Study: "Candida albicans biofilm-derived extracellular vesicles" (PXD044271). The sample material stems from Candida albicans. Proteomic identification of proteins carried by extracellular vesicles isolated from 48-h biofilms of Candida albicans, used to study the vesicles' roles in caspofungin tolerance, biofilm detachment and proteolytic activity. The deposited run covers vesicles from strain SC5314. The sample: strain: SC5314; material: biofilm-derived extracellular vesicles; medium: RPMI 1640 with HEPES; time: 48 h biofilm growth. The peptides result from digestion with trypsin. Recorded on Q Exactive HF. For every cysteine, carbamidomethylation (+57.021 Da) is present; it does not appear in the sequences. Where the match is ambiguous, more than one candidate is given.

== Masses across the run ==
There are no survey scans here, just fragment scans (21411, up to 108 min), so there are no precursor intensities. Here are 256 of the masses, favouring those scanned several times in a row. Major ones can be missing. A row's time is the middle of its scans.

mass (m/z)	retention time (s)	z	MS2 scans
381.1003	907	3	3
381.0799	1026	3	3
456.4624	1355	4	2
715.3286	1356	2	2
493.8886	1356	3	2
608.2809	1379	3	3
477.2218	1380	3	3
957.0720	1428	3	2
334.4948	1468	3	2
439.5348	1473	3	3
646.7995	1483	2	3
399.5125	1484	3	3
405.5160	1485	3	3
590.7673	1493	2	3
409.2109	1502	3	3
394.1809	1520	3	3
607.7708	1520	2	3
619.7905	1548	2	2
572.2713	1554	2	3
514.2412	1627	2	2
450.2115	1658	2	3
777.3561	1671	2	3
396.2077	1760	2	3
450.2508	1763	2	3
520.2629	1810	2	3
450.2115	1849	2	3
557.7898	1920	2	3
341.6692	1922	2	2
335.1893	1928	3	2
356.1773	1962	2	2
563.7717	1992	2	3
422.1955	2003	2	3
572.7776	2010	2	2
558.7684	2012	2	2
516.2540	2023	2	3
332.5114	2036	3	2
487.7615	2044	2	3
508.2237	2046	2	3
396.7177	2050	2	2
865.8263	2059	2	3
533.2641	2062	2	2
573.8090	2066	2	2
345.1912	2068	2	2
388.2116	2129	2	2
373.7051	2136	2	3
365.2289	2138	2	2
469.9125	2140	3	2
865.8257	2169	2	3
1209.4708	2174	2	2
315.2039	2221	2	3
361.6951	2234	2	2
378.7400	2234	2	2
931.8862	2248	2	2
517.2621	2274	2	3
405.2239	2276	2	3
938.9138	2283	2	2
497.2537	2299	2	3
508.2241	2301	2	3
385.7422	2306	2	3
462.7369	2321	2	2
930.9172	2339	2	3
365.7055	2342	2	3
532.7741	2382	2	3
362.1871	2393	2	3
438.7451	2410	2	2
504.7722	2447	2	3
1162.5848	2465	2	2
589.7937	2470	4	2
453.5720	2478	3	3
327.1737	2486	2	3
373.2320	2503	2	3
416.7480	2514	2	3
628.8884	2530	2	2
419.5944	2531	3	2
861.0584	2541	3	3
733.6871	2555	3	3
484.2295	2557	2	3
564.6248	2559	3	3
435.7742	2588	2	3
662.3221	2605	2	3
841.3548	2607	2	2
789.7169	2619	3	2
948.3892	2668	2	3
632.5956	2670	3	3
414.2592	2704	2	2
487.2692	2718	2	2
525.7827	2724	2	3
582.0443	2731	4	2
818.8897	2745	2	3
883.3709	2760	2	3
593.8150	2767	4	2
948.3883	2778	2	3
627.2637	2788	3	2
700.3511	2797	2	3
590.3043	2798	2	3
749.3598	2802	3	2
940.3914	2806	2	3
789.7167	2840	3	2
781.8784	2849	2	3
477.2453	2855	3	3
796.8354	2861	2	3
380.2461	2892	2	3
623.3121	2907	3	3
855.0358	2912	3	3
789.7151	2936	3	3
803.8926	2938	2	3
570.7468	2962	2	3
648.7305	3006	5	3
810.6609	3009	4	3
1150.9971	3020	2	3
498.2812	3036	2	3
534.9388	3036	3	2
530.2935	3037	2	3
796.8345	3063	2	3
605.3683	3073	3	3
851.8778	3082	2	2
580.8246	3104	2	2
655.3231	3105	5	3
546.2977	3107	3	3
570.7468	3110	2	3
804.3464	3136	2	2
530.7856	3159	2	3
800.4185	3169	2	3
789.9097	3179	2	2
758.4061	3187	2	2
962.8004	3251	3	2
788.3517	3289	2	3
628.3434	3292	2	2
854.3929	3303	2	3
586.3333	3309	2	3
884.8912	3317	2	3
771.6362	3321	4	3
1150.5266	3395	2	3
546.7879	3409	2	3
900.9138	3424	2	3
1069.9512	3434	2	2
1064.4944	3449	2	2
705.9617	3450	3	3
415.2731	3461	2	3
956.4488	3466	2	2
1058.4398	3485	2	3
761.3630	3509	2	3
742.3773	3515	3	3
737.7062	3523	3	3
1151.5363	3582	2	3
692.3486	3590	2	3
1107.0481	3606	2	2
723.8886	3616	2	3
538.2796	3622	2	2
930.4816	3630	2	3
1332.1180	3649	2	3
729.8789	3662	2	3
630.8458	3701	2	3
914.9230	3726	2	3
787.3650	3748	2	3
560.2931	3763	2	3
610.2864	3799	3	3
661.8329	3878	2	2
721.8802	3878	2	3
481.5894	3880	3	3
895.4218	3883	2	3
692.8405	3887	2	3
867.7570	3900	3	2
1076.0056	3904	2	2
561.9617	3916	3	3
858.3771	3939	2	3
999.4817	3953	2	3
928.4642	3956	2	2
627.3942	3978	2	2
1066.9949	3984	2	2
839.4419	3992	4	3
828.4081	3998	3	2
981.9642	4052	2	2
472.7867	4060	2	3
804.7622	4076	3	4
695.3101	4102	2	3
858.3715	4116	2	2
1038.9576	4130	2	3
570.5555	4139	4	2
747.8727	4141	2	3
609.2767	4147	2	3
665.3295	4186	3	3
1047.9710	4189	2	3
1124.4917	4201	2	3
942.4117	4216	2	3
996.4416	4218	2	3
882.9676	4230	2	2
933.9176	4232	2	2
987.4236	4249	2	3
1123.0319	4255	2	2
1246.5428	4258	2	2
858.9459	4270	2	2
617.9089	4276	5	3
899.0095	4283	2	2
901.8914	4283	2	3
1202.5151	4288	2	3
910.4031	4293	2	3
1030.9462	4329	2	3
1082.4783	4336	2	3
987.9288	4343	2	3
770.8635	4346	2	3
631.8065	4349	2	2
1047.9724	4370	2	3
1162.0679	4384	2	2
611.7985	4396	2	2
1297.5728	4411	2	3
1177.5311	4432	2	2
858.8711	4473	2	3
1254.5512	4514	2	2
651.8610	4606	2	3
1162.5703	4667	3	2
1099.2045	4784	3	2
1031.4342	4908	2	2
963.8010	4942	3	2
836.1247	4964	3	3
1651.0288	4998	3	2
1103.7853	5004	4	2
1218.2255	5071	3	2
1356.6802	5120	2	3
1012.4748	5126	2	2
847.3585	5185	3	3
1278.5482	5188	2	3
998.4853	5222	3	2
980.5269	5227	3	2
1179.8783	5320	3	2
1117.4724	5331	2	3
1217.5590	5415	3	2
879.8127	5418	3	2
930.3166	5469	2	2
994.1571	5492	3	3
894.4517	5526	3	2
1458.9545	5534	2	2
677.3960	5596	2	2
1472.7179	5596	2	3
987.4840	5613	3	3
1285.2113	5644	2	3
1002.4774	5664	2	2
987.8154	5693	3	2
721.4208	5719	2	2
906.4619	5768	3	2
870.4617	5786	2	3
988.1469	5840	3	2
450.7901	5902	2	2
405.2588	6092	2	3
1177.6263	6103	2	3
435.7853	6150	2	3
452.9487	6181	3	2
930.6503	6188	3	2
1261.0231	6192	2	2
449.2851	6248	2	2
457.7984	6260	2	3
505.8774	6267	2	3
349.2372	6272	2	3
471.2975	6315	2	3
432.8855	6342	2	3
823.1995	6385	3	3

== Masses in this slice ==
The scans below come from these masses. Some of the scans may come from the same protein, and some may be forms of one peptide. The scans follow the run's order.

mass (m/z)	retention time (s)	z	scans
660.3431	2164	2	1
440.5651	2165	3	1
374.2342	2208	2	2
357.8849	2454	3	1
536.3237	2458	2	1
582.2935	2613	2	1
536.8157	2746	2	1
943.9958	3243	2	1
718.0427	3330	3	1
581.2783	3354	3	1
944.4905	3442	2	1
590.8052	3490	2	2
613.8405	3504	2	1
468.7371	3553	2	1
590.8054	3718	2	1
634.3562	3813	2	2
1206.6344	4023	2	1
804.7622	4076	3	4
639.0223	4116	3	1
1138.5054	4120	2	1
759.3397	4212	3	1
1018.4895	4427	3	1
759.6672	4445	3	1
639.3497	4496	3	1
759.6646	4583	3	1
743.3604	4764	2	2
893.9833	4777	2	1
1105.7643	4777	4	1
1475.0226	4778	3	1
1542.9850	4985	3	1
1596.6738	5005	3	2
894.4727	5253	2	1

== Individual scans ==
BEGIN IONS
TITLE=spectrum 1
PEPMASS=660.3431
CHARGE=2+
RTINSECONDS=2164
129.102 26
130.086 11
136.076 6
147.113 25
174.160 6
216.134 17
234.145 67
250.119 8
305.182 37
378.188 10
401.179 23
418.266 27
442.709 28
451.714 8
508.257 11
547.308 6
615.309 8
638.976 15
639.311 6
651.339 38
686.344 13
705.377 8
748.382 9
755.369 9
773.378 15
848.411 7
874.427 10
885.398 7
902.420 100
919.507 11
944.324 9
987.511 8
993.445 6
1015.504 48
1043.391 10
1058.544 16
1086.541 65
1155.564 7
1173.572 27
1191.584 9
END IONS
Fragment annotation:
129.102 y_1-H2O
130.086 y_1-NH3
147.113 y_1
216.134 y_2-H2O
234.145 y_2
305.182 y_3
378.188 b_7-H2O^2+
401.179 b_3
418.266 y_4
442.709 b_8-H2O^2+
451.714 b_8^2+
508.257 b_9^2+
547.308 y_5
615.309 b_5
651.339 precursor-H2O^2+
686.344 b_6
705.377 y_7
755.369 b_7-H2O
773.378 b_7
874.427 a_8
885.398 b_8-NH3
902.420 b_8
919.507 y_9
987.511 a_9
1015.504 b_9
1058.544 a_10
1086.541 b_10
1155.564 b_11-H2O
1173.572 b_11
Ranked matches:
1. REDLTASELASK - 99%
Source protein: Glucan 1,3-beta-glucosidase BGL2 (BGL2, Q5AMT2)

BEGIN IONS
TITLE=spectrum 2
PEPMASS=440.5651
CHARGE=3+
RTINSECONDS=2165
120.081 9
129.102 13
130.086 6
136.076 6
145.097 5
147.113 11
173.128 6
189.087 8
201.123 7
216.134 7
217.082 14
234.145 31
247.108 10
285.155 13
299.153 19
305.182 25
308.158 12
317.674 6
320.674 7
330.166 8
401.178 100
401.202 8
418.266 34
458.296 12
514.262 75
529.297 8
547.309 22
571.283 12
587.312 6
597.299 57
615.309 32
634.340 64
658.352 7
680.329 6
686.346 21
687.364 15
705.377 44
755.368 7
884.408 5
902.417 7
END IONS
The same neutral mass as scan 1, at another charge and at about the same time. The peaks in common include scan 1's b_6, b_8, y_1, y_2, y_3, y_4, y_5 and y_7.
Fragment annotation:
129.102 y_1-H2O
130.086 y_1-NH3
147.113 y_1
189.087 int(SE-CO)
201.123 y_4-NH3^2+
216.134 y_2-H2O
217.082 int(SE)
234.145 y_2
299.153 b_5-H2O^2+
305.182 y_3
308.158 b_5^2+
317.674 y_6^2+
330.166 int(DLT)
401.178 b_3
401.202 int(DLTA)
418.266 y_4
514.262 b_4
529.297 y_5-H2O
547.309 y_5
587.312 a_5
597.299 b_5-H2O
615.309 b_5
634.340 y_6
658.352 a_6
686.346 b_6
687.364 y_7-H2O
705.377 y_7
755.368 b_7-H2O
884.408 b_8-H2O
902.417 b_8
Ranked matches:
1. REDLTASELASK - 99%
Source protein: Glucan 1,3-beta-glucosidase BGL2 (BGL2, Q5AMT2)

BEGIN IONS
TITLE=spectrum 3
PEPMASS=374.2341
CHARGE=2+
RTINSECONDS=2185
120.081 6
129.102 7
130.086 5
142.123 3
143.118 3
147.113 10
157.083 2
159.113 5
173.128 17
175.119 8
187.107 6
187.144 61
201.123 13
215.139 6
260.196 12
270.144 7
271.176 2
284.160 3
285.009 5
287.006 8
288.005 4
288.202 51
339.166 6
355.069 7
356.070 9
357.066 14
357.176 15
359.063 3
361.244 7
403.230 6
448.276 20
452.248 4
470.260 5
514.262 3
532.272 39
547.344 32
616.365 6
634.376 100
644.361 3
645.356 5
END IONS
Fragment annotation:
129.102 y_1-H2O
130.086 y_1-NH3
147.113 y_1
159.113 int(SV-CO)
173.128 a_2
187.107 int(SV)
187.144 int(TI-CO)
201.123 b_2
215.139 int(TI)
260.196 y_2
361.244 y_3
448.276 y_4
470.260 b_5-H2O
547.344 y_5
616.365 y_6-H2O
634.376 y_6
Ranked matches:
1. ISVSTIK - 98%
Source protein: Glucan 1,3-beta-glucosidase BGL2 (BGL2, Q5AMT2)

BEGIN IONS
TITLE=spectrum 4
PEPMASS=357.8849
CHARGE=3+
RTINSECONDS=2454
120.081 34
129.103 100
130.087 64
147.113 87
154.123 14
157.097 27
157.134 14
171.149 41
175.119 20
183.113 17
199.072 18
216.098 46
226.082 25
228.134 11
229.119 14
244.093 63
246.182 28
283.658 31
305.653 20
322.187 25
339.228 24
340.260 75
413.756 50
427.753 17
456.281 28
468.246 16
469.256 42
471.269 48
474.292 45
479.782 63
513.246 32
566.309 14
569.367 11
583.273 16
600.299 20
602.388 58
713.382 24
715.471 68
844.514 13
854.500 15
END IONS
Fragment annotation:
129.103 y_1-H2O
130.087 y_1-NH3
147.113 y_1
216.098 int(NE-CO)
226.082 int(NE-H2O)
228.134 b_2
229.119 int(DL)
244.093 int(NE)
246.182 y_2
413.756 y_7-H2O^2+
456.281 y_4-H2O
471.269 y_8-NH3^2+
474.292 y_4
479.782 y_8^2+
602.388 y_5
713.382 b_6
715.471 y_6
844.514 y_7
Ranked matches:
1. INEIKDLVK - 99%
Source protein: Glucan 1,3-beta-glucosidase BGL2 (BGL2, Q5AMT2)

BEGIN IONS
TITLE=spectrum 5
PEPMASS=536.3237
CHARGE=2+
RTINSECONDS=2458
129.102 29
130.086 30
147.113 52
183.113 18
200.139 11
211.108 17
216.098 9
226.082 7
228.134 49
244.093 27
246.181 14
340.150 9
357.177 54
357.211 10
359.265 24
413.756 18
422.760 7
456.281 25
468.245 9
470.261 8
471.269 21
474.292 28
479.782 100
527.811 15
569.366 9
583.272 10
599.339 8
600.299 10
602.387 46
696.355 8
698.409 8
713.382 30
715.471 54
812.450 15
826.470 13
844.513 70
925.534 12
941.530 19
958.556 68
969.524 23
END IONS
The same neutral mass as scan 4, in a different charge state and at about the same time. The peaks in common include scan 4's b_6, y_1, y_2, y_4, y_5, y_6, y_7 and y_8^2+.
Fragment annotation:
129.102 y_1-H2O
130.086 y_1-NH3
147.113 y_1
200.139 a_2
211.108 b_2-NH3
216.098 int(NE-CO)
226.082 int(NE-H2O)
228.134 b_2
244.093 int(NE)
246.181 y_2
340.150 b_3-NH3
357.177 b_3
357.211 int(IKD)
359.265 y_3
413.756 y_7-H2O^2+
422.760 y_7^2+
456.281 y_4-H2O
470.261 b_4
471.269 y_8-NH3^2+
474.292 y_4
479.782 y_8^2+
527.811 precursor-NH3^2+
602.387 y_5
696.355 b_6-NH3
713.382 b_6
715.471 y_6
826.470 b_7
844.513 y_7
925.534 b_8
941.530 y_8-NH3
958.556 y_8
Ranked matches:
1. INEIKDLVK - 99%
Source protein: Glucan 1,3-beta-glucosidase BGL2 (BGL2, Q5AMT2)

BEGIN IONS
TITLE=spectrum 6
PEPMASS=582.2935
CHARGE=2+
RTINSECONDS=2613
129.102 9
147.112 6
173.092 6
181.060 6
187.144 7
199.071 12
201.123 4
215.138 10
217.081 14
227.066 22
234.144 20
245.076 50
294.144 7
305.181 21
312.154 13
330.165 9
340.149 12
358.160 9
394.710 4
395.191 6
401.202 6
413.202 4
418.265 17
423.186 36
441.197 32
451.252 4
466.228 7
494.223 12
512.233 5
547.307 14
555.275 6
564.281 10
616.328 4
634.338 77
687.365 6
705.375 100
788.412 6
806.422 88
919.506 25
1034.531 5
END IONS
Compared with scan 1, the neutral mass is about 156.10 Da lighter. The peaks in common include that scan's y_1, y_2, y_3, y_4, y_5, y_7 and y_9. Shifted by that mass: scan 1's b_3 to 245.076 (b_2 here).
Fragment annotation:
129.102 y_1-H2O
147.112 y_1
173.092 int(TA)
187.144 int(LT-CO)
215.138 int(LT)
217.081 a_2
227.066 b_2-H2O
234.144 y_2
245.076 b_2
305.181 y_3
330.165 a_3
340.149 b_3-H2O
358.160 b_3
394.710 y_8-H2O^2+
401.202 int(DLTA)
418.265 y_4
441.197 b_4-H2O
451.252 y_9-H2O^2+
512.233 b_5-H2O
547.307 y_5
616.328 y_6-H2O
634.338 y_6
687.365 y_7-H2O
705.375 y_7
788.412 y_8-H2O
806.422 y_8
919.506 y_9
1034.531 y_10
Ranked matches:
1. EDLTASELASK - 99%
Source protein: Glucan 1,3-beta-glucosidase BGL2 (BGL2, Q5AMT2)

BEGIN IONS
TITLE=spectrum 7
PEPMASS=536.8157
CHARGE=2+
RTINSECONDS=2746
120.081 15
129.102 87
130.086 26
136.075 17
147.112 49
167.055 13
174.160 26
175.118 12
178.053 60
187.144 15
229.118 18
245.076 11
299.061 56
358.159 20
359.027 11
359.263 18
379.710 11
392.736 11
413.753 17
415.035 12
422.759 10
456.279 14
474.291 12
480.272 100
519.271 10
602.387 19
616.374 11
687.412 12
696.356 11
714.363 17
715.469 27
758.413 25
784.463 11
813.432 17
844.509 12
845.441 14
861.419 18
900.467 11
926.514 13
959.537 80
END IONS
Against scan 4, the neutral mass is about 0.98 Da heavier. Shared peaks include that scan's y_1, y_4, y_5, y_6 and y_7. Moved by the same mass, divided by the ion's charge: scan 4's b_2 to 229.118, b_6 to 714.363, y_8^2+ to 480.272.
Fragment annotation:
129.102 y_1-H2O
130.086 y_1-NH3
147.112 y_1
229.118 b_2
245.076 int(N(deam)E)
358.159 b_3
359.263 y_3
413.753 y_7-H2O^2+
422.759 y_7^2+
456.279 y_4-H2O
474.291 y_4
480.272 y_8^2+
602.387 y_5
696.356 b_6-H2O
714.363 b_6
715.469 y_6
844.509 y_7
926.514 b_8
959.537 y_8
Ranked matches:
1. IN(deam)EIKDLVK - 99%
Source protein: Glucan 1,3-beta-glucosidase BGL2 (BGL2, Q5AMT2)

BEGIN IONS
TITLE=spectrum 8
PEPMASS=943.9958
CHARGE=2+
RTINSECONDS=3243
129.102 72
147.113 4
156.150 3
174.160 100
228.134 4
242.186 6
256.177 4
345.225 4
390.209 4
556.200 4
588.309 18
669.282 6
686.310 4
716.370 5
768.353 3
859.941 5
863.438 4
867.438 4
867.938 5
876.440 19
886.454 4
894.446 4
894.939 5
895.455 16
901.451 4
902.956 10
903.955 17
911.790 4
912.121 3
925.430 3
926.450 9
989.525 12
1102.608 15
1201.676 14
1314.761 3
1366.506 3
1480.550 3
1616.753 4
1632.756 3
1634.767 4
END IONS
Fragment annotation:
129.102 y_1-H2O
147.113 y_1
556.200 b_6-NH3
669.282 b_7-NH3
686.310 b_7
768.353 b_8-NH3
876.440 y_10
989.525 y_11
1102.608 y_12
1201.676 y_13
1314.761 y_14
Ranked matches:
1. SAENGNIVIIGGGDTATVAK - 90%
Source protein: Phosphoglycerate kinase (PGK1, P46273)

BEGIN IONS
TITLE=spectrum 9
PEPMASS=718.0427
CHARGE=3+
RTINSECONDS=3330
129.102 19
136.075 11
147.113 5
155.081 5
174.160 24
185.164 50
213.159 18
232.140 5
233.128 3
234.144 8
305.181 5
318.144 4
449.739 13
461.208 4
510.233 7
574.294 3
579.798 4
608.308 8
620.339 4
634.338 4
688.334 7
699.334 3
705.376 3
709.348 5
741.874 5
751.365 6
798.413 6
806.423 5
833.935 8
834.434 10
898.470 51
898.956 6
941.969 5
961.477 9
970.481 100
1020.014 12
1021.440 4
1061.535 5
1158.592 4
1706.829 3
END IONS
Compared with scan 2, this peptide measures about 832.43 Da heavier. Recurring here: scan 2's y_1, y_2, y_3, y_6 and y_7.
Fragment annotation:
129.102 y_1-H2O
136.075 imm Y
147.113 y_1
185.164 a_2
213.159 b_2
234.144 y_2
305.181 y_3
608.308 b_11-H2O^2+
634.338 y_6
705.376 y_7
741.874 y_13^2+
798.413 y_14^2+
806.423 y_8
833.935 y_15^2+
834.434 y_15^2+ isotope
941.969 y_17^2+
961.477 y_18-H2O^2+
970.481 y_18^2+
1020.014 y_19^2+
Ranked matches:
1. LVGSEALYREDLTASELASK - 99%
Source protein: Glucan 1,3-beta-glucosidase BGL2 (BGL2, Q5AMT2)

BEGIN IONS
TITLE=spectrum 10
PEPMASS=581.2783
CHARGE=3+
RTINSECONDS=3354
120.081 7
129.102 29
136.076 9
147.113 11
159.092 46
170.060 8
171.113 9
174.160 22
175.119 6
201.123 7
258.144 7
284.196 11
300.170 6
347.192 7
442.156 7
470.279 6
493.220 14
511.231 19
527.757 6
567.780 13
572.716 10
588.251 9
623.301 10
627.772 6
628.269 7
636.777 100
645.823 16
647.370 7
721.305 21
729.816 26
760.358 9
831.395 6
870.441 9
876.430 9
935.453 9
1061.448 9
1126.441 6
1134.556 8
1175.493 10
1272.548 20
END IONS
Fragment annotation:
120.081 imm F
129.102 y_1-H2O
147.113 y_1
159.092 imm W
171.113 b_2
258.144 y_2-H2O
284.196 b_3
300.170 int(IW)
347.192 y_3
442.156 int(PNDD)
470.279 b_4
588.251 y_10^2+
623.301 y_5
627.772 y_11-H2O^2+
628.269 y_11-NH3^2+
636.777 y_11^2+
721.305 y_12-NH3^2+
729.816 y_12^2+
760.358 y_6
831.395 y_7
1061.448 y_9
1175.493 y_10
1272.548 y_11
Ranked matches:
1. LGIWPNDDAHFEAEK - 99%
Source protein: Glucan 1,3-beta-glucosidase BGL2 (BGL2, Q5AMT2)

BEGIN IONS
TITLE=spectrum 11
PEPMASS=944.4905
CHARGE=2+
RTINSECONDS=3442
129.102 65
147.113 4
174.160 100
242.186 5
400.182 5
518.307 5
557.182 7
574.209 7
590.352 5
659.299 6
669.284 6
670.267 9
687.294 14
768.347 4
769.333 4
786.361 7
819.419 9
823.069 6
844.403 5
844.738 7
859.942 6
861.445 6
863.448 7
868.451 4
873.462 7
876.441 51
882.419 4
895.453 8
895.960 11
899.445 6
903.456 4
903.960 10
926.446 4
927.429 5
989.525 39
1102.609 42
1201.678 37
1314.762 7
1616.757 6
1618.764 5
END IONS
Relative to scan 8, this peptide measures about 0.99 Da heavier. The peaks in common include scan 8's y_1, y_10, y_11, y_12, y_13 and y_14. Shifted by that mass: scan 8's b_7 to 687.294.
Fragment annotation:
129.102 y_1-H2O
147.113 y_1
400.182 int(N(deam)GNI)
557.182 b_6-NH3
574.209 b_6
590.352 y_6
659.299 a_7
669.284 b_7-H2O
670.267 b_7-NH3
687.294 b_7
768.347 b_8-H2O
769.333 b_8-NH3
786.361 b_8
819.419 y_9
876.441 y_10
882.419 b_9-NH3
899.445 b_9
989.525 y_11
1102.609 y_12
1201.678 y_13
1314.762 y_14
Ranked matches:
1. SAEN(deam)GNIVIIGGGDTATVAK - 80%
2. anything else - 20%
Source protein: Phosphoglycerate kinase (PGK1, P46273), if the peptide is right

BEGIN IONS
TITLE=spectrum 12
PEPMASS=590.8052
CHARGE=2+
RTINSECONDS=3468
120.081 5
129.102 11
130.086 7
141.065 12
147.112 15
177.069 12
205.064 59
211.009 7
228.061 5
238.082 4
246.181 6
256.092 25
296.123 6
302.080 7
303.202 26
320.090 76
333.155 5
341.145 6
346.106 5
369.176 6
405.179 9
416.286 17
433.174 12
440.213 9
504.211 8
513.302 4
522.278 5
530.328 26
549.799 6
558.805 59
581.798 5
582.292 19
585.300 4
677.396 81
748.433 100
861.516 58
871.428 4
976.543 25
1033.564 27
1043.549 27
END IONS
Fragment annotation:
120.081 imm F
129.102 y_1-H2O
130.086 y_1-NH3
141.065 b_2-CH4SO
147.112 y_1
177.069 a_2
205.064 b_2
246.181 y_2
256.092 b_3-CH4SO
302.080 b_3-H2O
303.202 y_3
320.090 b_3
333.155 int(AFN)
369.176 b_4-CH4SO
405.179 a_4
416.286 y_4
433.174 b_4
440.213 b_5-CH4SO
504.211 b_5
513.302 y_5-NH3
530.328 y_5
558.805 precursor-CH4SO^2+
581.798 precursor-H2O^2+
582.292 precursor-NH3^2+
677.396 y_6
748.433 y_7
861.516 y_8
871.428 b_9-CH4SO
976.543 y_9
1033.564 y_10
Ranked matches:
1. M(ox)GDLAFNLGVK - 99%
Source protein: Glucan 1,3-beta-glucosidase BGL2 (BGL2, Q5AMT2)

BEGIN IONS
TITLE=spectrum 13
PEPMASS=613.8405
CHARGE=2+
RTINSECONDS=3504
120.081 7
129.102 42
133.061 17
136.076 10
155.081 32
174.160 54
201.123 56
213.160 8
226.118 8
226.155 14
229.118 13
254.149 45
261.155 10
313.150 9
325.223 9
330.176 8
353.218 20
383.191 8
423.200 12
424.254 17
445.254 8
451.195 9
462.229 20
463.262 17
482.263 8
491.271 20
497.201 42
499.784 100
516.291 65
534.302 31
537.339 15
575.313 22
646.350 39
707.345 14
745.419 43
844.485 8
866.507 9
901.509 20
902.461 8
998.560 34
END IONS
Fragment annotation:
133.061 y_1
155.081 int(PG)
201.123 a_2
229.118 b_2
254.149 int(PGV)
261.155 y_2
330.176 int(SNK)
353.218 int(PGVV)
383.191 b_4
424.254 int(PGVVA)
462.229 y_4
482.263 b_5
491.271 y_10-NH3^2+
499.784 y_10^2+
537.339 int(PGVVAL)
575.313 y_5
646.350 y_6
745.419 y_7
844.485 y_8
901.509 y_9
998.560 y_10
Ranked matches:
1. DLPGVVALSNKN - 99%
Source protein: Phosphoglycerate kinase (PGK1, P46273)

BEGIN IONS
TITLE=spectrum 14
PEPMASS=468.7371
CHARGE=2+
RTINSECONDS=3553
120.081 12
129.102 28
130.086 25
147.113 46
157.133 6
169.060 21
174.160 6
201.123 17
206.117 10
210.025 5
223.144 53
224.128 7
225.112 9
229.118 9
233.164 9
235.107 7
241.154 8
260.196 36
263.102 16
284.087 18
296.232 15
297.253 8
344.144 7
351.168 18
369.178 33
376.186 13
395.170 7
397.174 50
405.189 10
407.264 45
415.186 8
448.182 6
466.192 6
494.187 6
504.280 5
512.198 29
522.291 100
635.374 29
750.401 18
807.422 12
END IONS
Fragment annotation:
120.081 imm F
129.102 y_1-H2O
130.086 y_1-NH3
147.113 y_1
169.060 b_2-H2O
201.123 int(DL-CO)
229.118 int(DL)
235.107 int(DF-CO)
260.196 y_2
263.102 int(DF)
284.087 b_3-H2O
344.144 int(DLD)
376.186 int(LDF)
397.174 b_4-H2O
407.264 y_3
415.186 b_4
504.280 y_4-H2O
512.198 b_5-H2O
522.291 y_4
635.374 y_5
750.401 y_6
807.422 y_7
Ranked matches:
1. EGDLDFLK - 99%
Source protein: Glucan 1,3-beta-glucosidase BGL2 (BGL2, Q5AMT2)

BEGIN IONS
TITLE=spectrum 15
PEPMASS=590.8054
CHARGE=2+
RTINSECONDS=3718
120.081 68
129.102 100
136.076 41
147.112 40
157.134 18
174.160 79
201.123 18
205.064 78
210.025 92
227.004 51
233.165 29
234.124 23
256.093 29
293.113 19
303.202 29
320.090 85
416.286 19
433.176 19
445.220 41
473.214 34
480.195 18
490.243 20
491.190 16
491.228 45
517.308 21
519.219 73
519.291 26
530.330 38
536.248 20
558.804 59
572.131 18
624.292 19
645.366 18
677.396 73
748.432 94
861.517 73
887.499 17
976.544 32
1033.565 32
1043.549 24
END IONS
The same precursor as scan 12, but 4 min later. Shared peaks include that scan's y_3, y_4, y_5, y_6, y_7, y_8, y_9 and y_10.
Fragment annotation:
120.081 imm F
129.102 y_1-H2O
147.112 y_1
205.064 b_2
256.093 b_3-CH4SO
303.202 y_3
320.090 b_3
416.286 y_4
433.176 b_4
530.330 y_5
558.804 precursor-CH4SO^2+
677.396 y_6
748.432 y_7
861.517 y_8
976.544 y_9
1033.565 y_10
Ranked matches:
1. M(ox)GDLAFNLGVK - 99%
Source protein: Glucan 1,3-beta-glucosidase BGL2 (BGL2, Q5AMT2)

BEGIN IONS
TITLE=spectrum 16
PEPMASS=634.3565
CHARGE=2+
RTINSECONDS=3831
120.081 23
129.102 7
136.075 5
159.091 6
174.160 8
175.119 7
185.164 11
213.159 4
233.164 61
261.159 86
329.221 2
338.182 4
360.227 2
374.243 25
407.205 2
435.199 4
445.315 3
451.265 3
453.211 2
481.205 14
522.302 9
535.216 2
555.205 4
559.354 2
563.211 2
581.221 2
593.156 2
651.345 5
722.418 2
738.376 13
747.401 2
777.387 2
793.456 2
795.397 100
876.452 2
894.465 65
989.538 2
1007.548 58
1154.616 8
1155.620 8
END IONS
Fragment annotation:
120.081 imm F
136.075 imm Y
175.119 y_1
185.164 int(LV-CO)
213.159 int(LV)
233.164 a_2
261.159 b_2
338.182 y_2
360.227 int(FLV)
374.243 b_3
451.265 y_3
522.302 y_4
651.345 y_5
738.376 y_6
777.387 y_7-H2O
795.397 y_7
876.452 y_8-H2O
894.465 y_8
989.538 y_9-H2O
1007.548 y_9
1154.616 y_10
1155.620 y_10 isotope
Ranked matches:
1. IFLVGSEALYR - 99%
Source protein: Glucan 1,3-beta-glucosidase BGL2 (BGL2, Q5AMT2)

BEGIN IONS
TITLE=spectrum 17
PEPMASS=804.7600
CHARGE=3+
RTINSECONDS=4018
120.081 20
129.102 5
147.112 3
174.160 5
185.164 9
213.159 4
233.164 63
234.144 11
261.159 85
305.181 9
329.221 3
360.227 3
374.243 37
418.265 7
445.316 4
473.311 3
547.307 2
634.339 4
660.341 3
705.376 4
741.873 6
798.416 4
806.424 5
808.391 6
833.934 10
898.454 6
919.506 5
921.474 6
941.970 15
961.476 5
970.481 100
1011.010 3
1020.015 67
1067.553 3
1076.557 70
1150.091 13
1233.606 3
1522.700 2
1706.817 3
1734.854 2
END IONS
Against scan 9, the neutral mass is about 260.15 Da heavier. The peaks in common include scan 9's y_7, y_8, y_13^2+, y_14^2+, y_15^2+, y_17^2+, y_18^2+ and y_19^2+. Moved by the same mass: scan 9's b_2 to 473.311 (b_4 here).
Fragment annotation:
120.081 imm F
129.102 y_1-H2O
147.112 y_1
185.164 int(LV-CO)
213.159 int(LV)
233.164 a_2
234.144 y_2
261.159 b_2
305.181 y_3
360.227 int(FLV)
374.243 b_3
418.265 y_4
445.316 a_4
473.311 b_4
547.307 y_5
634.339 y_6
660.341 y_12^2+
705.376 y_7
741.873 y_13^2+
798.416 y_14^2+
806.424 y_8
833.934 y_15^2+
898.454 y_16^2+
919.506 y_9
941.970 y_17^2+
961.476 y_18-H2O^2+
970.481 y_18^2+
1011.010 y_19-H2O^2+
1020.015 y_19^2+
1067.553 y_20-H2O^2+
1076.557 y_20^2+
1150.091 y_21^2+
Ranked matches:
1. IFLVGSEALYREDLTASELASK - 99%
Source protein: Glucan 1,3-beta-glucosidase BGL2 (BGL2, Q5AMT2)

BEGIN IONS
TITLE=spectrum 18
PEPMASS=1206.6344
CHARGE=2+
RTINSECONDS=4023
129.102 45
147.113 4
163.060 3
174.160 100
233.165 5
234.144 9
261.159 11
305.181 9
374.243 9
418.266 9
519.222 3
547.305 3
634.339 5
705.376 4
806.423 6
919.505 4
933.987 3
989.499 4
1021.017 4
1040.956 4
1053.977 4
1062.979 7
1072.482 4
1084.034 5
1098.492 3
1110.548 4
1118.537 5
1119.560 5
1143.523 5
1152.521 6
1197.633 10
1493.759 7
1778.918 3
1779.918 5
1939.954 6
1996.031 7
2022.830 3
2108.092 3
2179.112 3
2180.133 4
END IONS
Same neutral mass as scan 17, at another charge and at about the same time. Recurring here: that scan's y_2, y_3, y_4, y_5, y_6, y_7, y_8 and y_9.
Fragment annotation:
129.102 y_1-H2O
147.113 y_1
233.165 a_2
234.144 y_2
261.159 b_2
305.181 y_3
374.243 b_3
418.266 y_4
547.305 y_5
634.339 y_6
705.376 y_7
806.423 y_8
919.505 y_9
989.499 b_18-NH3^2+
1197.633 precursor-H2O^2+
1493.759 b_13
1778.918 b_16
1779.918 b_16 isotope
1939.954 y_18
2108.092 b_19
2179.112 b_20
2180.133 b_20 isotope
Ranked matches:
1. IFLVGSEALYREDLTASELASK - 99%
Source protein: Glucan 1,3-beta-glucosidase BGL2 (BGL2, Q5AMT2)

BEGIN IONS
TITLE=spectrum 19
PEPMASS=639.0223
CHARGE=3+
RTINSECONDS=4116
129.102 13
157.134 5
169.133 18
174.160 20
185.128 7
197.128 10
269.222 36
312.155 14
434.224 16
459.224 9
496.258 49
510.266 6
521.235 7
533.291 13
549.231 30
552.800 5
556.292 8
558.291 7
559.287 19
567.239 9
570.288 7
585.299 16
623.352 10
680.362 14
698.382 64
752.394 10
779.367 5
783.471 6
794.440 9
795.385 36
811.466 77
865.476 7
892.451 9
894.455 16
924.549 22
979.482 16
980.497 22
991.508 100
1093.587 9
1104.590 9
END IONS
Fragment annotation:
129.102 y_1-H2O
169.133 int(PV-CO)
197.128 int(PV)
312.155 int(PVD)
434.224 y_4
459.224 int(PVDF)
496.258 y_9^2+
533.291 y_5
552.800 y_10^2+
558.291 int(PVDFV)
585.299 b_5
680.362 y_6
698.382 b_6
783.471 a_7
794.440 b_7-NH3
795.385 y_7
811.466 b_7
894.455 y_8
924.549 b_8
991.508 y_9
1104.590 y_10
Ranked matches:
1. KNNVELILPVDFVTADK - 99%
Source protein: Phosphoglycerate kinase (PGK1, P46273)

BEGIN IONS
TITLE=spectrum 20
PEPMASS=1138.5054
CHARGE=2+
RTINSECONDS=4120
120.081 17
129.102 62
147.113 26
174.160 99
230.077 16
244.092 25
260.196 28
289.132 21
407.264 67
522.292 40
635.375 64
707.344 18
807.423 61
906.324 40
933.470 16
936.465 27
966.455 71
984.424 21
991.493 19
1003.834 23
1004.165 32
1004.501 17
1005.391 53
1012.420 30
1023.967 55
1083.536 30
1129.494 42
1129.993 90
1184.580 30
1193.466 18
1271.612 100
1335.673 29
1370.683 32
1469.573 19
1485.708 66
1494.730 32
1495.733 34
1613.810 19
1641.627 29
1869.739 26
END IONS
Compared with scan 14, the neutral mass is about 1339.54 Da heavier. The peaks in common include that scan's y_1, y_2, y_3, y_4, y_5 and y_7.
Fragment annotation:
120.081 imm F
129.102 y_1-H2O
147.113 y_1
230.077 b_2
260.196 y_2
289.132 int(CK)
407.264 y_3
522.292 y_4
635.375 y_5
807.423 y_7
906.324 b_8
936.465 y_8
966.455 y_17^2+
1005.391 b_9
1023.967 y_18^2+
1083.536 y_9
1129.494 precursor-H2O^2+
1129.993 precursor-NH3^2+
1184.580 y_10
1193.466 b_11
1271.612 y_11
1370.683 y_12
1469.573 b_13
1485.708 y_13
1613.810 y_14
1641.627 b_15
1869.739 b_17
Ranked matches:
1. NDDGTCKDVSTFEGDLDFLK - 99%
Source protein: Glucan 1,3-beta-glucosidase BGL2 (BGL2, Q5AMT2)

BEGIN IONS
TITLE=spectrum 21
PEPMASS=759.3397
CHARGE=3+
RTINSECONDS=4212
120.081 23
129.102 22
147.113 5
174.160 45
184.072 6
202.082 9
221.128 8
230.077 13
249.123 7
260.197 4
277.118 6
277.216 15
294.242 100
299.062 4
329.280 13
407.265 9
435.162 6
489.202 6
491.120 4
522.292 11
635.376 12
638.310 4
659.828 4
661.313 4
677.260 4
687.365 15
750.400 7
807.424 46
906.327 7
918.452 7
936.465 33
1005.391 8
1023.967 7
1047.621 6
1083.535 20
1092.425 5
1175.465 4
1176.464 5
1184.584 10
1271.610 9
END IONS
Same neutral mass as scan 20, at another charge, but 2 min later. Recurring here: scan 20's y_4, y_5, y_7, y_8, y_9, y_10, y_11 and y_18^2+.
Fragment annotation:
120.081 imm F
129.102 y_1-H2O
147.113 y_1
202.082 a_2
221.128 int(TF-CO)
230.077 b_2
249.123 int(TF)
260.197 y_2
277.118 int(FE)
407.265 y_3
522.292 y_4
635.376 y_5
750.400 y_6
807.424 y_7
906.327 b_8
918.452 y_8-H2O
936.465 y_8
1005.391 b_9
1023.967 y_18^2+
1083.535 y_9
1092.425 b_10
1175.465 b_11-H2O
1176.464 b_11-H2O isotope
1184.584 y_10
1271.610 y_11
Ranked matches:
1. NDDGTCKDVSTFEGDLDFLK - 99%
Source protein: Glucan 1,3-beta-glucosidase BGL2 (BGL2, Q5AMT2)

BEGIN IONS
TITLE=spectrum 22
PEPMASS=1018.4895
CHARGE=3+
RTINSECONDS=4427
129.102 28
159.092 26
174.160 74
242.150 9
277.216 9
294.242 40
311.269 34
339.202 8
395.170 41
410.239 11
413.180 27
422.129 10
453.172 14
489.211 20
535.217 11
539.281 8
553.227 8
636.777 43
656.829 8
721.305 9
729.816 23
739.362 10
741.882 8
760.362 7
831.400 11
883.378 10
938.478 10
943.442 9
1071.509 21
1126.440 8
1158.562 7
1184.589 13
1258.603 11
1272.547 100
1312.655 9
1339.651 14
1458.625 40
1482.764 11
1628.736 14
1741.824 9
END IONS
Compared with scan 10, this peptide measures about 1311.63 Da heavier. The peaks in common include scan 10's y_6, y_7, y_11, y_11^2+ and y_12^2+. Moved by the same mass: scan 10's b_2 to 1482.764 (b_15 here).
Fragment annotation:
129.102 y_1-H2O
159.092 imm W
242.150 int(QI)
339.202 b_4
410.239 b_5
539.281 b_6
636.777 y_11^2+
721.305 y_12-NH3^2+
729.816 y_12^2+
739.362 b_8
760.362 y_6
831.400 y_7
943.442 b_10
1071.509 b_11
1184.589 b_12
1272.547 y_11
1312.655 b_13
1458.625 y_12
1482.764 b_15
1628.736 y_14
1741.824 y_15
Ranked matches:
1. LGPAAEAEGFQIQLGIWPNDDAHFEAEK - 99%
Source protein: Glucan 1,3-beta-glucosidase BGL2 (BGL2, Q5AMT2)

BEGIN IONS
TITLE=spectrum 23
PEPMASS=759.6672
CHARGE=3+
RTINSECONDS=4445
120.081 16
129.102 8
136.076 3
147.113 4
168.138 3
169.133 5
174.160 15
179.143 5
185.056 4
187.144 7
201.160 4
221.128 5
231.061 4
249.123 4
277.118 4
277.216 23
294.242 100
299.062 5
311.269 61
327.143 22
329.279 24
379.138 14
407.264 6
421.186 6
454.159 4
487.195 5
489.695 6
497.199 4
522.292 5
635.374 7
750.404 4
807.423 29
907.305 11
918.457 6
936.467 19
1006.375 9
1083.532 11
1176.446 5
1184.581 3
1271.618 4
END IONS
Compared with scan 21, this peptide measures about 0.98 Da heavier. Shared peaks include scan 21's y_4, y_5, y_6, y_7, y_8, y_9, y_10 and y_11. Shifted by that mass: scan 21's b_2 to 231.061, b_8 to 907.305, b_9 to 1006.375.
Fragment annotation:
120.081 imm F
129.102 y_1-H2O
147.113 y_1
231.061 b_2
407.264 y_3
454.159 b_8^2+
522.292 y_4
635.374 y_5
750.404 y_6
807.423 y_7
907.305 b_8
918.457 y_8-H2O
936.467 y_8
1006.375 b_9
1083.532 y_9
1176.446 b_11-H2O
1184.581 y_10
1271.618 y_11
Ranked matches:
1. N(deam)DDGTCKDVSTFEGDLDFLK - 98%
Source protein: Glucan 1,3-beta-glucosidase BGL2 (BGL2, Q5AMT2)

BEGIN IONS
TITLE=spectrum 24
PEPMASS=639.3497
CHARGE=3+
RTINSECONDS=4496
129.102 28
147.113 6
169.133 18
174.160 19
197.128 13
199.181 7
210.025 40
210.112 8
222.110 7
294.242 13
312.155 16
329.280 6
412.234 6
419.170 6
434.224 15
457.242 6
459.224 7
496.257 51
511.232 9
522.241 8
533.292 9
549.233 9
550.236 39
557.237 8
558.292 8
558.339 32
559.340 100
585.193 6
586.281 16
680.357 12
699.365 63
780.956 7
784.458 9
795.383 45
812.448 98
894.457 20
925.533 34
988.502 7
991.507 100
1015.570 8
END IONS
Compared with scan 19, the neutral mass is about 0.98 Da heavier. Shared peaks include that scan's y_4, y_5, y_6, y_7, y_8, y_9 and y_9^2+. Shifted by that mass: scan 19's b_5 to 586.281, b_6 to 699.365, b_7 to 812.448, b_8 to 925.533.
Fragment annotation:
129.102 y_1-H2O
147.113 y_1
169.133 int(PV-CO)
197.128 int(PV)
312.155 int(PVD)
434.224 y_4
457.242 b_4
459.224 int(PVDF)
496.257 y_9^2+
533.292 y_5
558.292 int(PVDFV)
586.281 b_5
680.357 y_6
699.365 b_6
784.458 a_7
795.383 y_7
812.448 b_7
894.457 y_8
925.533 b_8
991.507 y_9
Ranked matches:
1. KN(deam)NVELILPVDFVTADK - 55%
2. KNN(deam)VELILPVDFVTADK - 40%
Same sequence; the site is what is uncertain.
Source protein: Phosphoglycerate kinase (PGK1, P46273)

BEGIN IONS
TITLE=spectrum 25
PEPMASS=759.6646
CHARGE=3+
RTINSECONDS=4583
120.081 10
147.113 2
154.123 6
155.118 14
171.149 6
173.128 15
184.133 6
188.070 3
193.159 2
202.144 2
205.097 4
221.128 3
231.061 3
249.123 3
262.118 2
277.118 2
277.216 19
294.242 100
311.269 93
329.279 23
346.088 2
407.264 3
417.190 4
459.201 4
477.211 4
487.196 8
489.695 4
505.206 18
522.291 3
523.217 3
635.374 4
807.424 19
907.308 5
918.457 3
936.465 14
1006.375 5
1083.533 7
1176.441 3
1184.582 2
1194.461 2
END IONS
Same precursor as scan 23, but 2 min later. Recurring here: scan 23's y_1, y_3, y_4, y_5, y_7, y_8, y_9 and y_10.
Fragment annotation:
120.081 imm F
147.113 y_1
231.061 b_2
346.088 b_3
407.264 y_3
505.206 int(TCKD)
522.291 y_4
635.374 y_5
807.424 y_7
907.308 b_8
918.457 y_8-H2O
936.465 y_8
1006.375 b_9
1083.533 y_9
1176.441 b_11-H2O
1184.582 y_10
1194.461 b_11
Ranked matches:
1. N(deam)DDGTCKDVSTFEGDLDFLK - 98%
Source protein: Glucan 1,3-beta-glucosidase BGL2 (BGL2, Q5AMT2)

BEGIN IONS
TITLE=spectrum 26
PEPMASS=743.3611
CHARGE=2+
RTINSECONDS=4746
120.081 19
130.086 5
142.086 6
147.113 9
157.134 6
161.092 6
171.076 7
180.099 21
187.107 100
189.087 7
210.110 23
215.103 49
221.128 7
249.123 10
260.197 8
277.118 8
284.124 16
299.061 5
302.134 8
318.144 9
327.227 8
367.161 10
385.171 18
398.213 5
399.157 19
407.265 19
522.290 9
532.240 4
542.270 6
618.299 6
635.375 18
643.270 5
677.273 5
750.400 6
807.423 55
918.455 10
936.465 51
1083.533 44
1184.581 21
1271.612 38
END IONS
Relative to scan 14, the neutral mass is about 549.25 Da heavier. The peaks in common include scan 14's y_1, y_2, y_3, y_4, y_5, y_6 and y_7.
Fragment annotation:
120.081 imm F
130.086 y_1-NH3
147.113 y_1
161.092 int(ST-CO)
171.076 int(ST-H2O)
187.107 a_2
189.087 int(ST)
215.103 b_2
221.128 int(TF-CO)
249.123 int(TF)
260.197 y_2
277.118 int(FE)
284.124 b_3-H2O
302.134 b_3
385.171 b_4-H2O
407.265 y_3
522.290 y_4
532.240 b_5-H2O
542.270 y_9^2+
635.375 y_5
750.400 y_6
807.423 y_7
918.455 y_8-H2O
936.465 y_8
1083.533 y_9
1184.581 y_10
1271.612 y_11
Ranked matches:
1. DVSTFEGDLDFLK - 99%
Source protein: Glucan 1,3-beta-glucosidase BGL2 (BGL2, Q5AMT2)

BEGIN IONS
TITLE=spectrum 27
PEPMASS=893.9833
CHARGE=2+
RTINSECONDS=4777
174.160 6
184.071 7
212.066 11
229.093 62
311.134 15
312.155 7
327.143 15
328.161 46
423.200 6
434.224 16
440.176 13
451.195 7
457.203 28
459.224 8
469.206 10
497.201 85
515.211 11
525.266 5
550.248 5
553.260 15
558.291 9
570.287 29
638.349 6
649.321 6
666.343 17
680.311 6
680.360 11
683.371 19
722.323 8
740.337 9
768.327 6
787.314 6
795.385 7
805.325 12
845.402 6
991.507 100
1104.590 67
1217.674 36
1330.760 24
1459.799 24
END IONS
Relative to scan 19, this peptide measures about 128.09 Da lighter. The peaks in common include that scan's y_4, y_6, y_7, y_9 and y_10. Moved by the same mass: scan 19's b_5 to 457.203 (b_4 here), b_6 to 570.287 (b_5 here), b_7 to 683.371 (b_6 here).
Fragment annotation:
212.066 b_2-NH3
229.093 b_2
311.134 b_3-NH3
312.155 int(PVD)
328.161 b_3
434.224 y_4
440.176 b_4-NH3
457.203 b_4
459.224 int(PVDF)
553.260 b_5-NH3
558.291 int(PVDFV)
570.287 b_5
666.343 b_6-NH3
680.360 y_6
683.371 b_6
795.385 y_7
991.507 y_9
1104.590 y_10
1217.674 y_11
1330.760 y_12
1459.799 y_13
Ranked matches:
1. NNVELILPVDFVTADK - 99%
Source protein: Phosphoglycerate kinase (PGK1, P46273)

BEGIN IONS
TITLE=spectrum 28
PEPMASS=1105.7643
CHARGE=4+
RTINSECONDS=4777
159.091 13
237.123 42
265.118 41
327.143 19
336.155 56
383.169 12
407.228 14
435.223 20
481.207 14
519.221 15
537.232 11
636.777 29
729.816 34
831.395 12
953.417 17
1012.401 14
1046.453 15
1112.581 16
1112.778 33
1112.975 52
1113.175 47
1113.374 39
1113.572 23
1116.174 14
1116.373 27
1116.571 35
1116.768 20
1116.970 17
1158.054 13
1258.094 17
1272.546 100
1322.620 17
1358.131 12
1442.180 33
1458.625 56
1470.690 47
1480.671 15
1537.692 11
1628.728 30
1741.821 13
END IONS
Against scan 22, this peptide measures about 1366.58 Da heavier. The peaks in common include scan 22's y_7, y_11, y_11^2+, y_12, y_12^2+, y_14 and y_15.
Fragment annotation:
159.091 imm W
237.123 a_2
265.118 b_2
336.155 b_3
407.228 a_4
435.223 b_4
636.777 y_11^2+
729.816 y_12^2+
831.395 y_7
1012.401 b_9
1158.054 y_20^2+
1258.094 y_22^2+
1272.546 y_11
1322.620 y_23^2+
1358.131 y_24^2+
1442.180 y_26^2+
1458.625 y_12
1470.690 y_27^2+
1480.671 b_13
1537.692 b_14
1628.728 y_14
1741.821 y_15
Ranked matches:
1. TYAVSDCNTLQNLGPAAEAEGFQIQLGIWPNDDAHFEAEK - 90%
Source protein: Glucan 1,3-beta-glucosidase BGL2 (BGL2, Q5AMT2)

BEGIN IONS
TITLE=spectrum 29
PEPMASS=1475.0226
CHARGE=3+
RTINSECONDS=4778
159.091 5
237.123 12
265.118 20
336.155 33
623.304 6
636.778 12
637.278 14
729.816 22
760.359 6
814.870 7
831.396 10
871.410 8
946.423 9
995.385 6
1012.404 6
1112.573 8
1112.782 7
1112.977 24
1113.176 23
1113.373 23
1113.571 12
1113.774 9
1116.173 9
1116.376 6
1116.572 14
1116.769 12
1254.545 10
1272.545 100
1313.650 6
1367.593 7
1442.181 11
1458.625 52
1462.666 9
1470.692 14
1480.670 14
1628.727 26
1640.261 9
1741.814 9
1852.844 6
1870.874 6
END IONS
Fragment annotation:
159.091 imm W
237.123 a_2
265.118 b_2
336.155 b_3
623.304 y_5
636.778 y_11^2+
637.278 b_6
729.816 y_12^2+
760.359 y_6
814.870 y_14^2+
831.396 y_7
871.410 y_15^2+
946.423 y_8
995.385 b_9-NH3
1012.404 b_9
1254.545 y_11-H2O
1272.545 y_11
1367.593 b_12
1442.181 y_26^2+
1458.625 y_12
1462.666 b_13-H2O
1470.692 y_27^2+
1480.670 b_13
1628.727 y_14
1741.814 y_15
1852.844 y_16-NH3
Ranked matches:
1. TYAVSDCNTLQNLGPAAEAEGFQIQLGIWPNDDAHFEAEK selected as M+3 - 90%
Source protein: Glucan 1,3-beta-glucosidase BGL2 (BGL2, Q5AMT2)

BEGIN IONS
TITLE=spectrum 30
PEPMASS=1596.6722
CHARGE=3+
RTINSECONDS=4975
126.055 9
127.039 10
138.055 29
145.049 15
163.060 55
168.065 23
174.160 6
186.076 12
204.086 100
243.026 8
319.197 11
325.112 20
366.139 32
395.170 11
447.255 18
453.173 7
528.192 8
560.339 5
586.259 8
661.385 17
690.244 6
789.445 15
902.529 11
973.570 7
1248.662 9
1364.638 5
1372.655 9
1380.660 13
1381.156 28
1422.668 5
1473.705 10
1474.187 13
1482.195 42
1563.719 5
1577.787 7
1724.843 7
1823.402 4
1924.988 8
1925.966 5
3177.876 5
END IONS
Fragment annotation:
138.055 HexNAc fragment
168.065 HexNAc-2H2O
186.076 HexNAc-H2O
204.086 HexNAc
319.197 y_3
366.139 HexHexNAc
447.255 y_4
528.192 Hex2HexNAc
560.339 y_5
586.259 b_6
661.385 y_6
789.445 y_7
902.529 y_8
973.570 y_9
1248.662 y_11
1380.660 Y0^2+
1381.156 Y0^2+ isotope
1482.195 Y1^2+
1577.787 y_14
1724.843 y_15
1924.988 y_17
Ranked matches:
1. NSQAN(HexNAc2Hex10)ASYSLFDDVM(ox)QALQTLQTAK selected as M+1 - 90%
Source protein: Glucan 1,3-beta-glucosidase BGL2 (BGL2, Q5AMT2)

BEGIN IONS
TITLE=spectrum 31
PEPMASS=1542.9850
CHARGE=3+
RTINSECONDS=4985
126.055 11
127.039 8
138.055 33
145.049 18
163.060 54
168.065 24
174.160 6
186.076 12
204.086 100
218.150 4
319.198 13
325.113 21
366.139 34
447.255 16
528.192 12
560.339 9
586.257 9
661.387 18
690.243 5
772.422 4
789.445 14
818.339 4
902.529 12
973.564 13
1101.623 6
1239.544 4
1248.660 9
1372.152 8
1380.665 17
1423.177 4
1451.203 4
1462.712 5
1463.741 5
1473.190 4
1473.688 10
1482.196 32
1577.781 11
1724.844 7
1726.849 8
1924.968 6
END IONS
Fragment annotation:
138.055 HexNAc fragment
168.065 HexNAc-2H2O
186.076 HexNAc-H2O
204.086 HexNAc
218.150 y_2
319.198 y_3
366.139 HexHexNAc
447.255 y_4
528.192 Hex2HexNAc
560.339 y_5
586.257 b_6
661.387 y_6
772.422 y_7-NH3
789.445 y_7
818.339 b_8-H2O
902.529 y_8
973.564 y_9
1101.623 y_10
1248.660 y_11
1380.665 Y0^2+
1482.196 Y1^2+
1577.781 y_14
1724.844 y_15
1924.968 y_17
Ranked matches:
1. NSQAN(HexNAc2Hex9)ASYSLFDDVM(ox)QALQTLQTAK selected as M+2 - 90%
Source protein: Glucan 1,3-beta-glucosidase BGL2 (BGL2, Q5AMT2)

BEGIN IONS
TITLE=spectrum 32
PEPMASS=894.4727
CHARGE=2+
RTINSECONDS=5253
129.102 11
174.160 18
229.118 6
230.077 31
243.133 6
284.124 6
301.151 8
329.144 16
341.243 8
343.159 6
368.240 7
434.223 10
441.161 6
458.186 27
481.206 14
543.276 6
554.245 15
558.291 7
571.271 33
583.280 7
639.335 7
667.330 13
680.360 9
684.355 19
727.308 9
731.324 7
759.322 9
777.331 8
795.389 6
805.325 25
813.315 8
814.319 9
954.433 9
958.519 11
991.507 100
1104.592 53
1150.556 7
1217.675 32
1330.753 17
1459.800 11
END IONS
Against scan 27, the neutral mass is about 0.98 Da heavier. Recurring here: scan 27's y_4, y_6, y_7, y_9, y_10, y_11, y_12 and y_13. Shifted by that mass: that scan's b_2 to 230.077, b_3 to 329.144, b_4 to 458.186, b_5 to 571.271, b_6 to 684.355.
Fragment annotation:
129.102 y_1-H2O
229.118 int(VE)
230.077 b_2
243.133 int(EL)
301.151 a_3
329.144 b_3
434.223 y_4
441.161 b_4-NH3
458.186 b_4
543.276 a_5
554.245 b_5-NH3
558.291 int(PVDFV)
571.271 b_5
667.330 b_6-NH3
680.360 y_6
684.355 b_6
795.389 y_7
991.507 y_9
1104.592 y_10
1217.675 y_11
1330.753 y_12
1459.800 y_13
Ranked matches:
1. NN(deam)VELILPVDFVTADK - 95%
Source protein: Phosphoglycerate kinase (PGK1, P46273)

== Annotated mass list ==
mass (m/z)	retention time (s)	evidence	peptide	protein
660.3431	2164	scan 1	REDLTASELASK	BGL2
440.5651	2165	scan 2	REDLTASELASK	BGL2
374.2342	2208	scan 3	ISVSTIK	BGL2
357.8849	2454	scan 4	INEIKDLVK	BGL2
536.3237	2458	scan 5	INEIKDLVK	BGL2
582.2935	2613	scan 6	EDLTASELASK	BGL2
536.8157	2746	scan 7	IN(deam)EIKDLVK	BGL2
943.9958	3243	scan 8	SAENGNIVIIGGGDTATVAK	PGK1
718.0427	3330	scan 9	LVGSEALYREDLTASELASK	BGL2
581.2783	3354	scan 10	LGIWPNDDAHFEAEK	BGL2
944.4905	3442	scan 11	SAEN(deam)GNIVIIGGGDTATVAK (uncertain)	PGK1, if the peptide is right
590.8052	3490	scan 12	M(ox)GDLAFNLGVK	BGL2
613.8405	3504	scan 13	DLPGVVALSNKN	PGK1
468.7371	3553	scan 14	EGDLDFLK	BGL2
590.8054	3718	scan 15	M(ox)GDLAFNLGVK	BGL2
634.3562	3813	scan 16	IFLVGSEALYR	BGL2
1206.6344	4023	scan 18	IFLVGSEALYREDLTASELASK	BGL2
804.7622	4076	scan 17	IFLVGSEALYREDLTASELASK	BGL2
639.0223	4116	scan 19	KNNVELILPVDFVTADK	PGK1
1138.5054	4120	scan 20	NDDGTCKDVSTFEGDLDFLK	BGL2
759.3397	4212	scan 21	NDDGTCKDVSTFEGDLDFLK	BGL2
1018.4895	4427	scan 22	LGPAAEAEGFQIQLGIWPNDDAHFEAEK	BGL2
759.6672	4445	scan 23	N(deam)DDGTCKDVSTFEGDLDFLK	BGL2
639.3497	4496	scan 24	KN(deam)NVELILPVDFVTADK (site uncertain)	PGK1
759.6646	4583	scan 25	N(deam)DDGTCKDVSTFEGDLDFLK	BGL2
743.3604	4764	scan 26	DVSTFEGDLDFLK	BGL2
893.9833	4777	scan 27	NNVELILPVDFVTADK	PGK1
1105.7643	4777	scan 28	TYAVSDCNTLQNLGPAAEAEGFQIQLGIWPNDDAHFEAEK	BGL2
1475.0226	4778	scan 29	TYAVSDCNTLQNLGPAAEAEGFQIQLGIWPNDDAHFEAEK selected as M+3	BGL2
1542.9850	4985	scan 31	NSQAN(HexNAc2Hex9)ASYSLFDDVM(ox)QALQTLQTAK selected as M+2	BGL2
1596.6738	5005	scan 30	NSQAN(HexNAc2Hex10)ASYSLFDDVM(ox)QALQTLQTAK selected as M+1	BGL2
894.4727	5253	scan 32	NN(deam)VELILPVDFVTADK	PGK1

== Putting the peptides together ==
- Scans 1, 2, 3, 4, 5, 6, 7, 9, 10, 12, 14, 15, 16, 17, 18, 20, 21, 22, 23, 25, 26, 28, 29, 30 and 31: 15 peptides of Glucan 1,3-beta-glucosidase BGL2 (BGL2, Q5AMT2). These scans cover residues 19-49, 57-96, 106-143 and 193-217 of its 308 residues.
- Scans 8, 13, 19, 24, 27 and 32: 4 peptides of Phosphoglycerate kinase (PGK1, P46273). These scans cover residues 274-290, 361-380 and 406-417 of its 417 residues. Scan 11 may belong here too.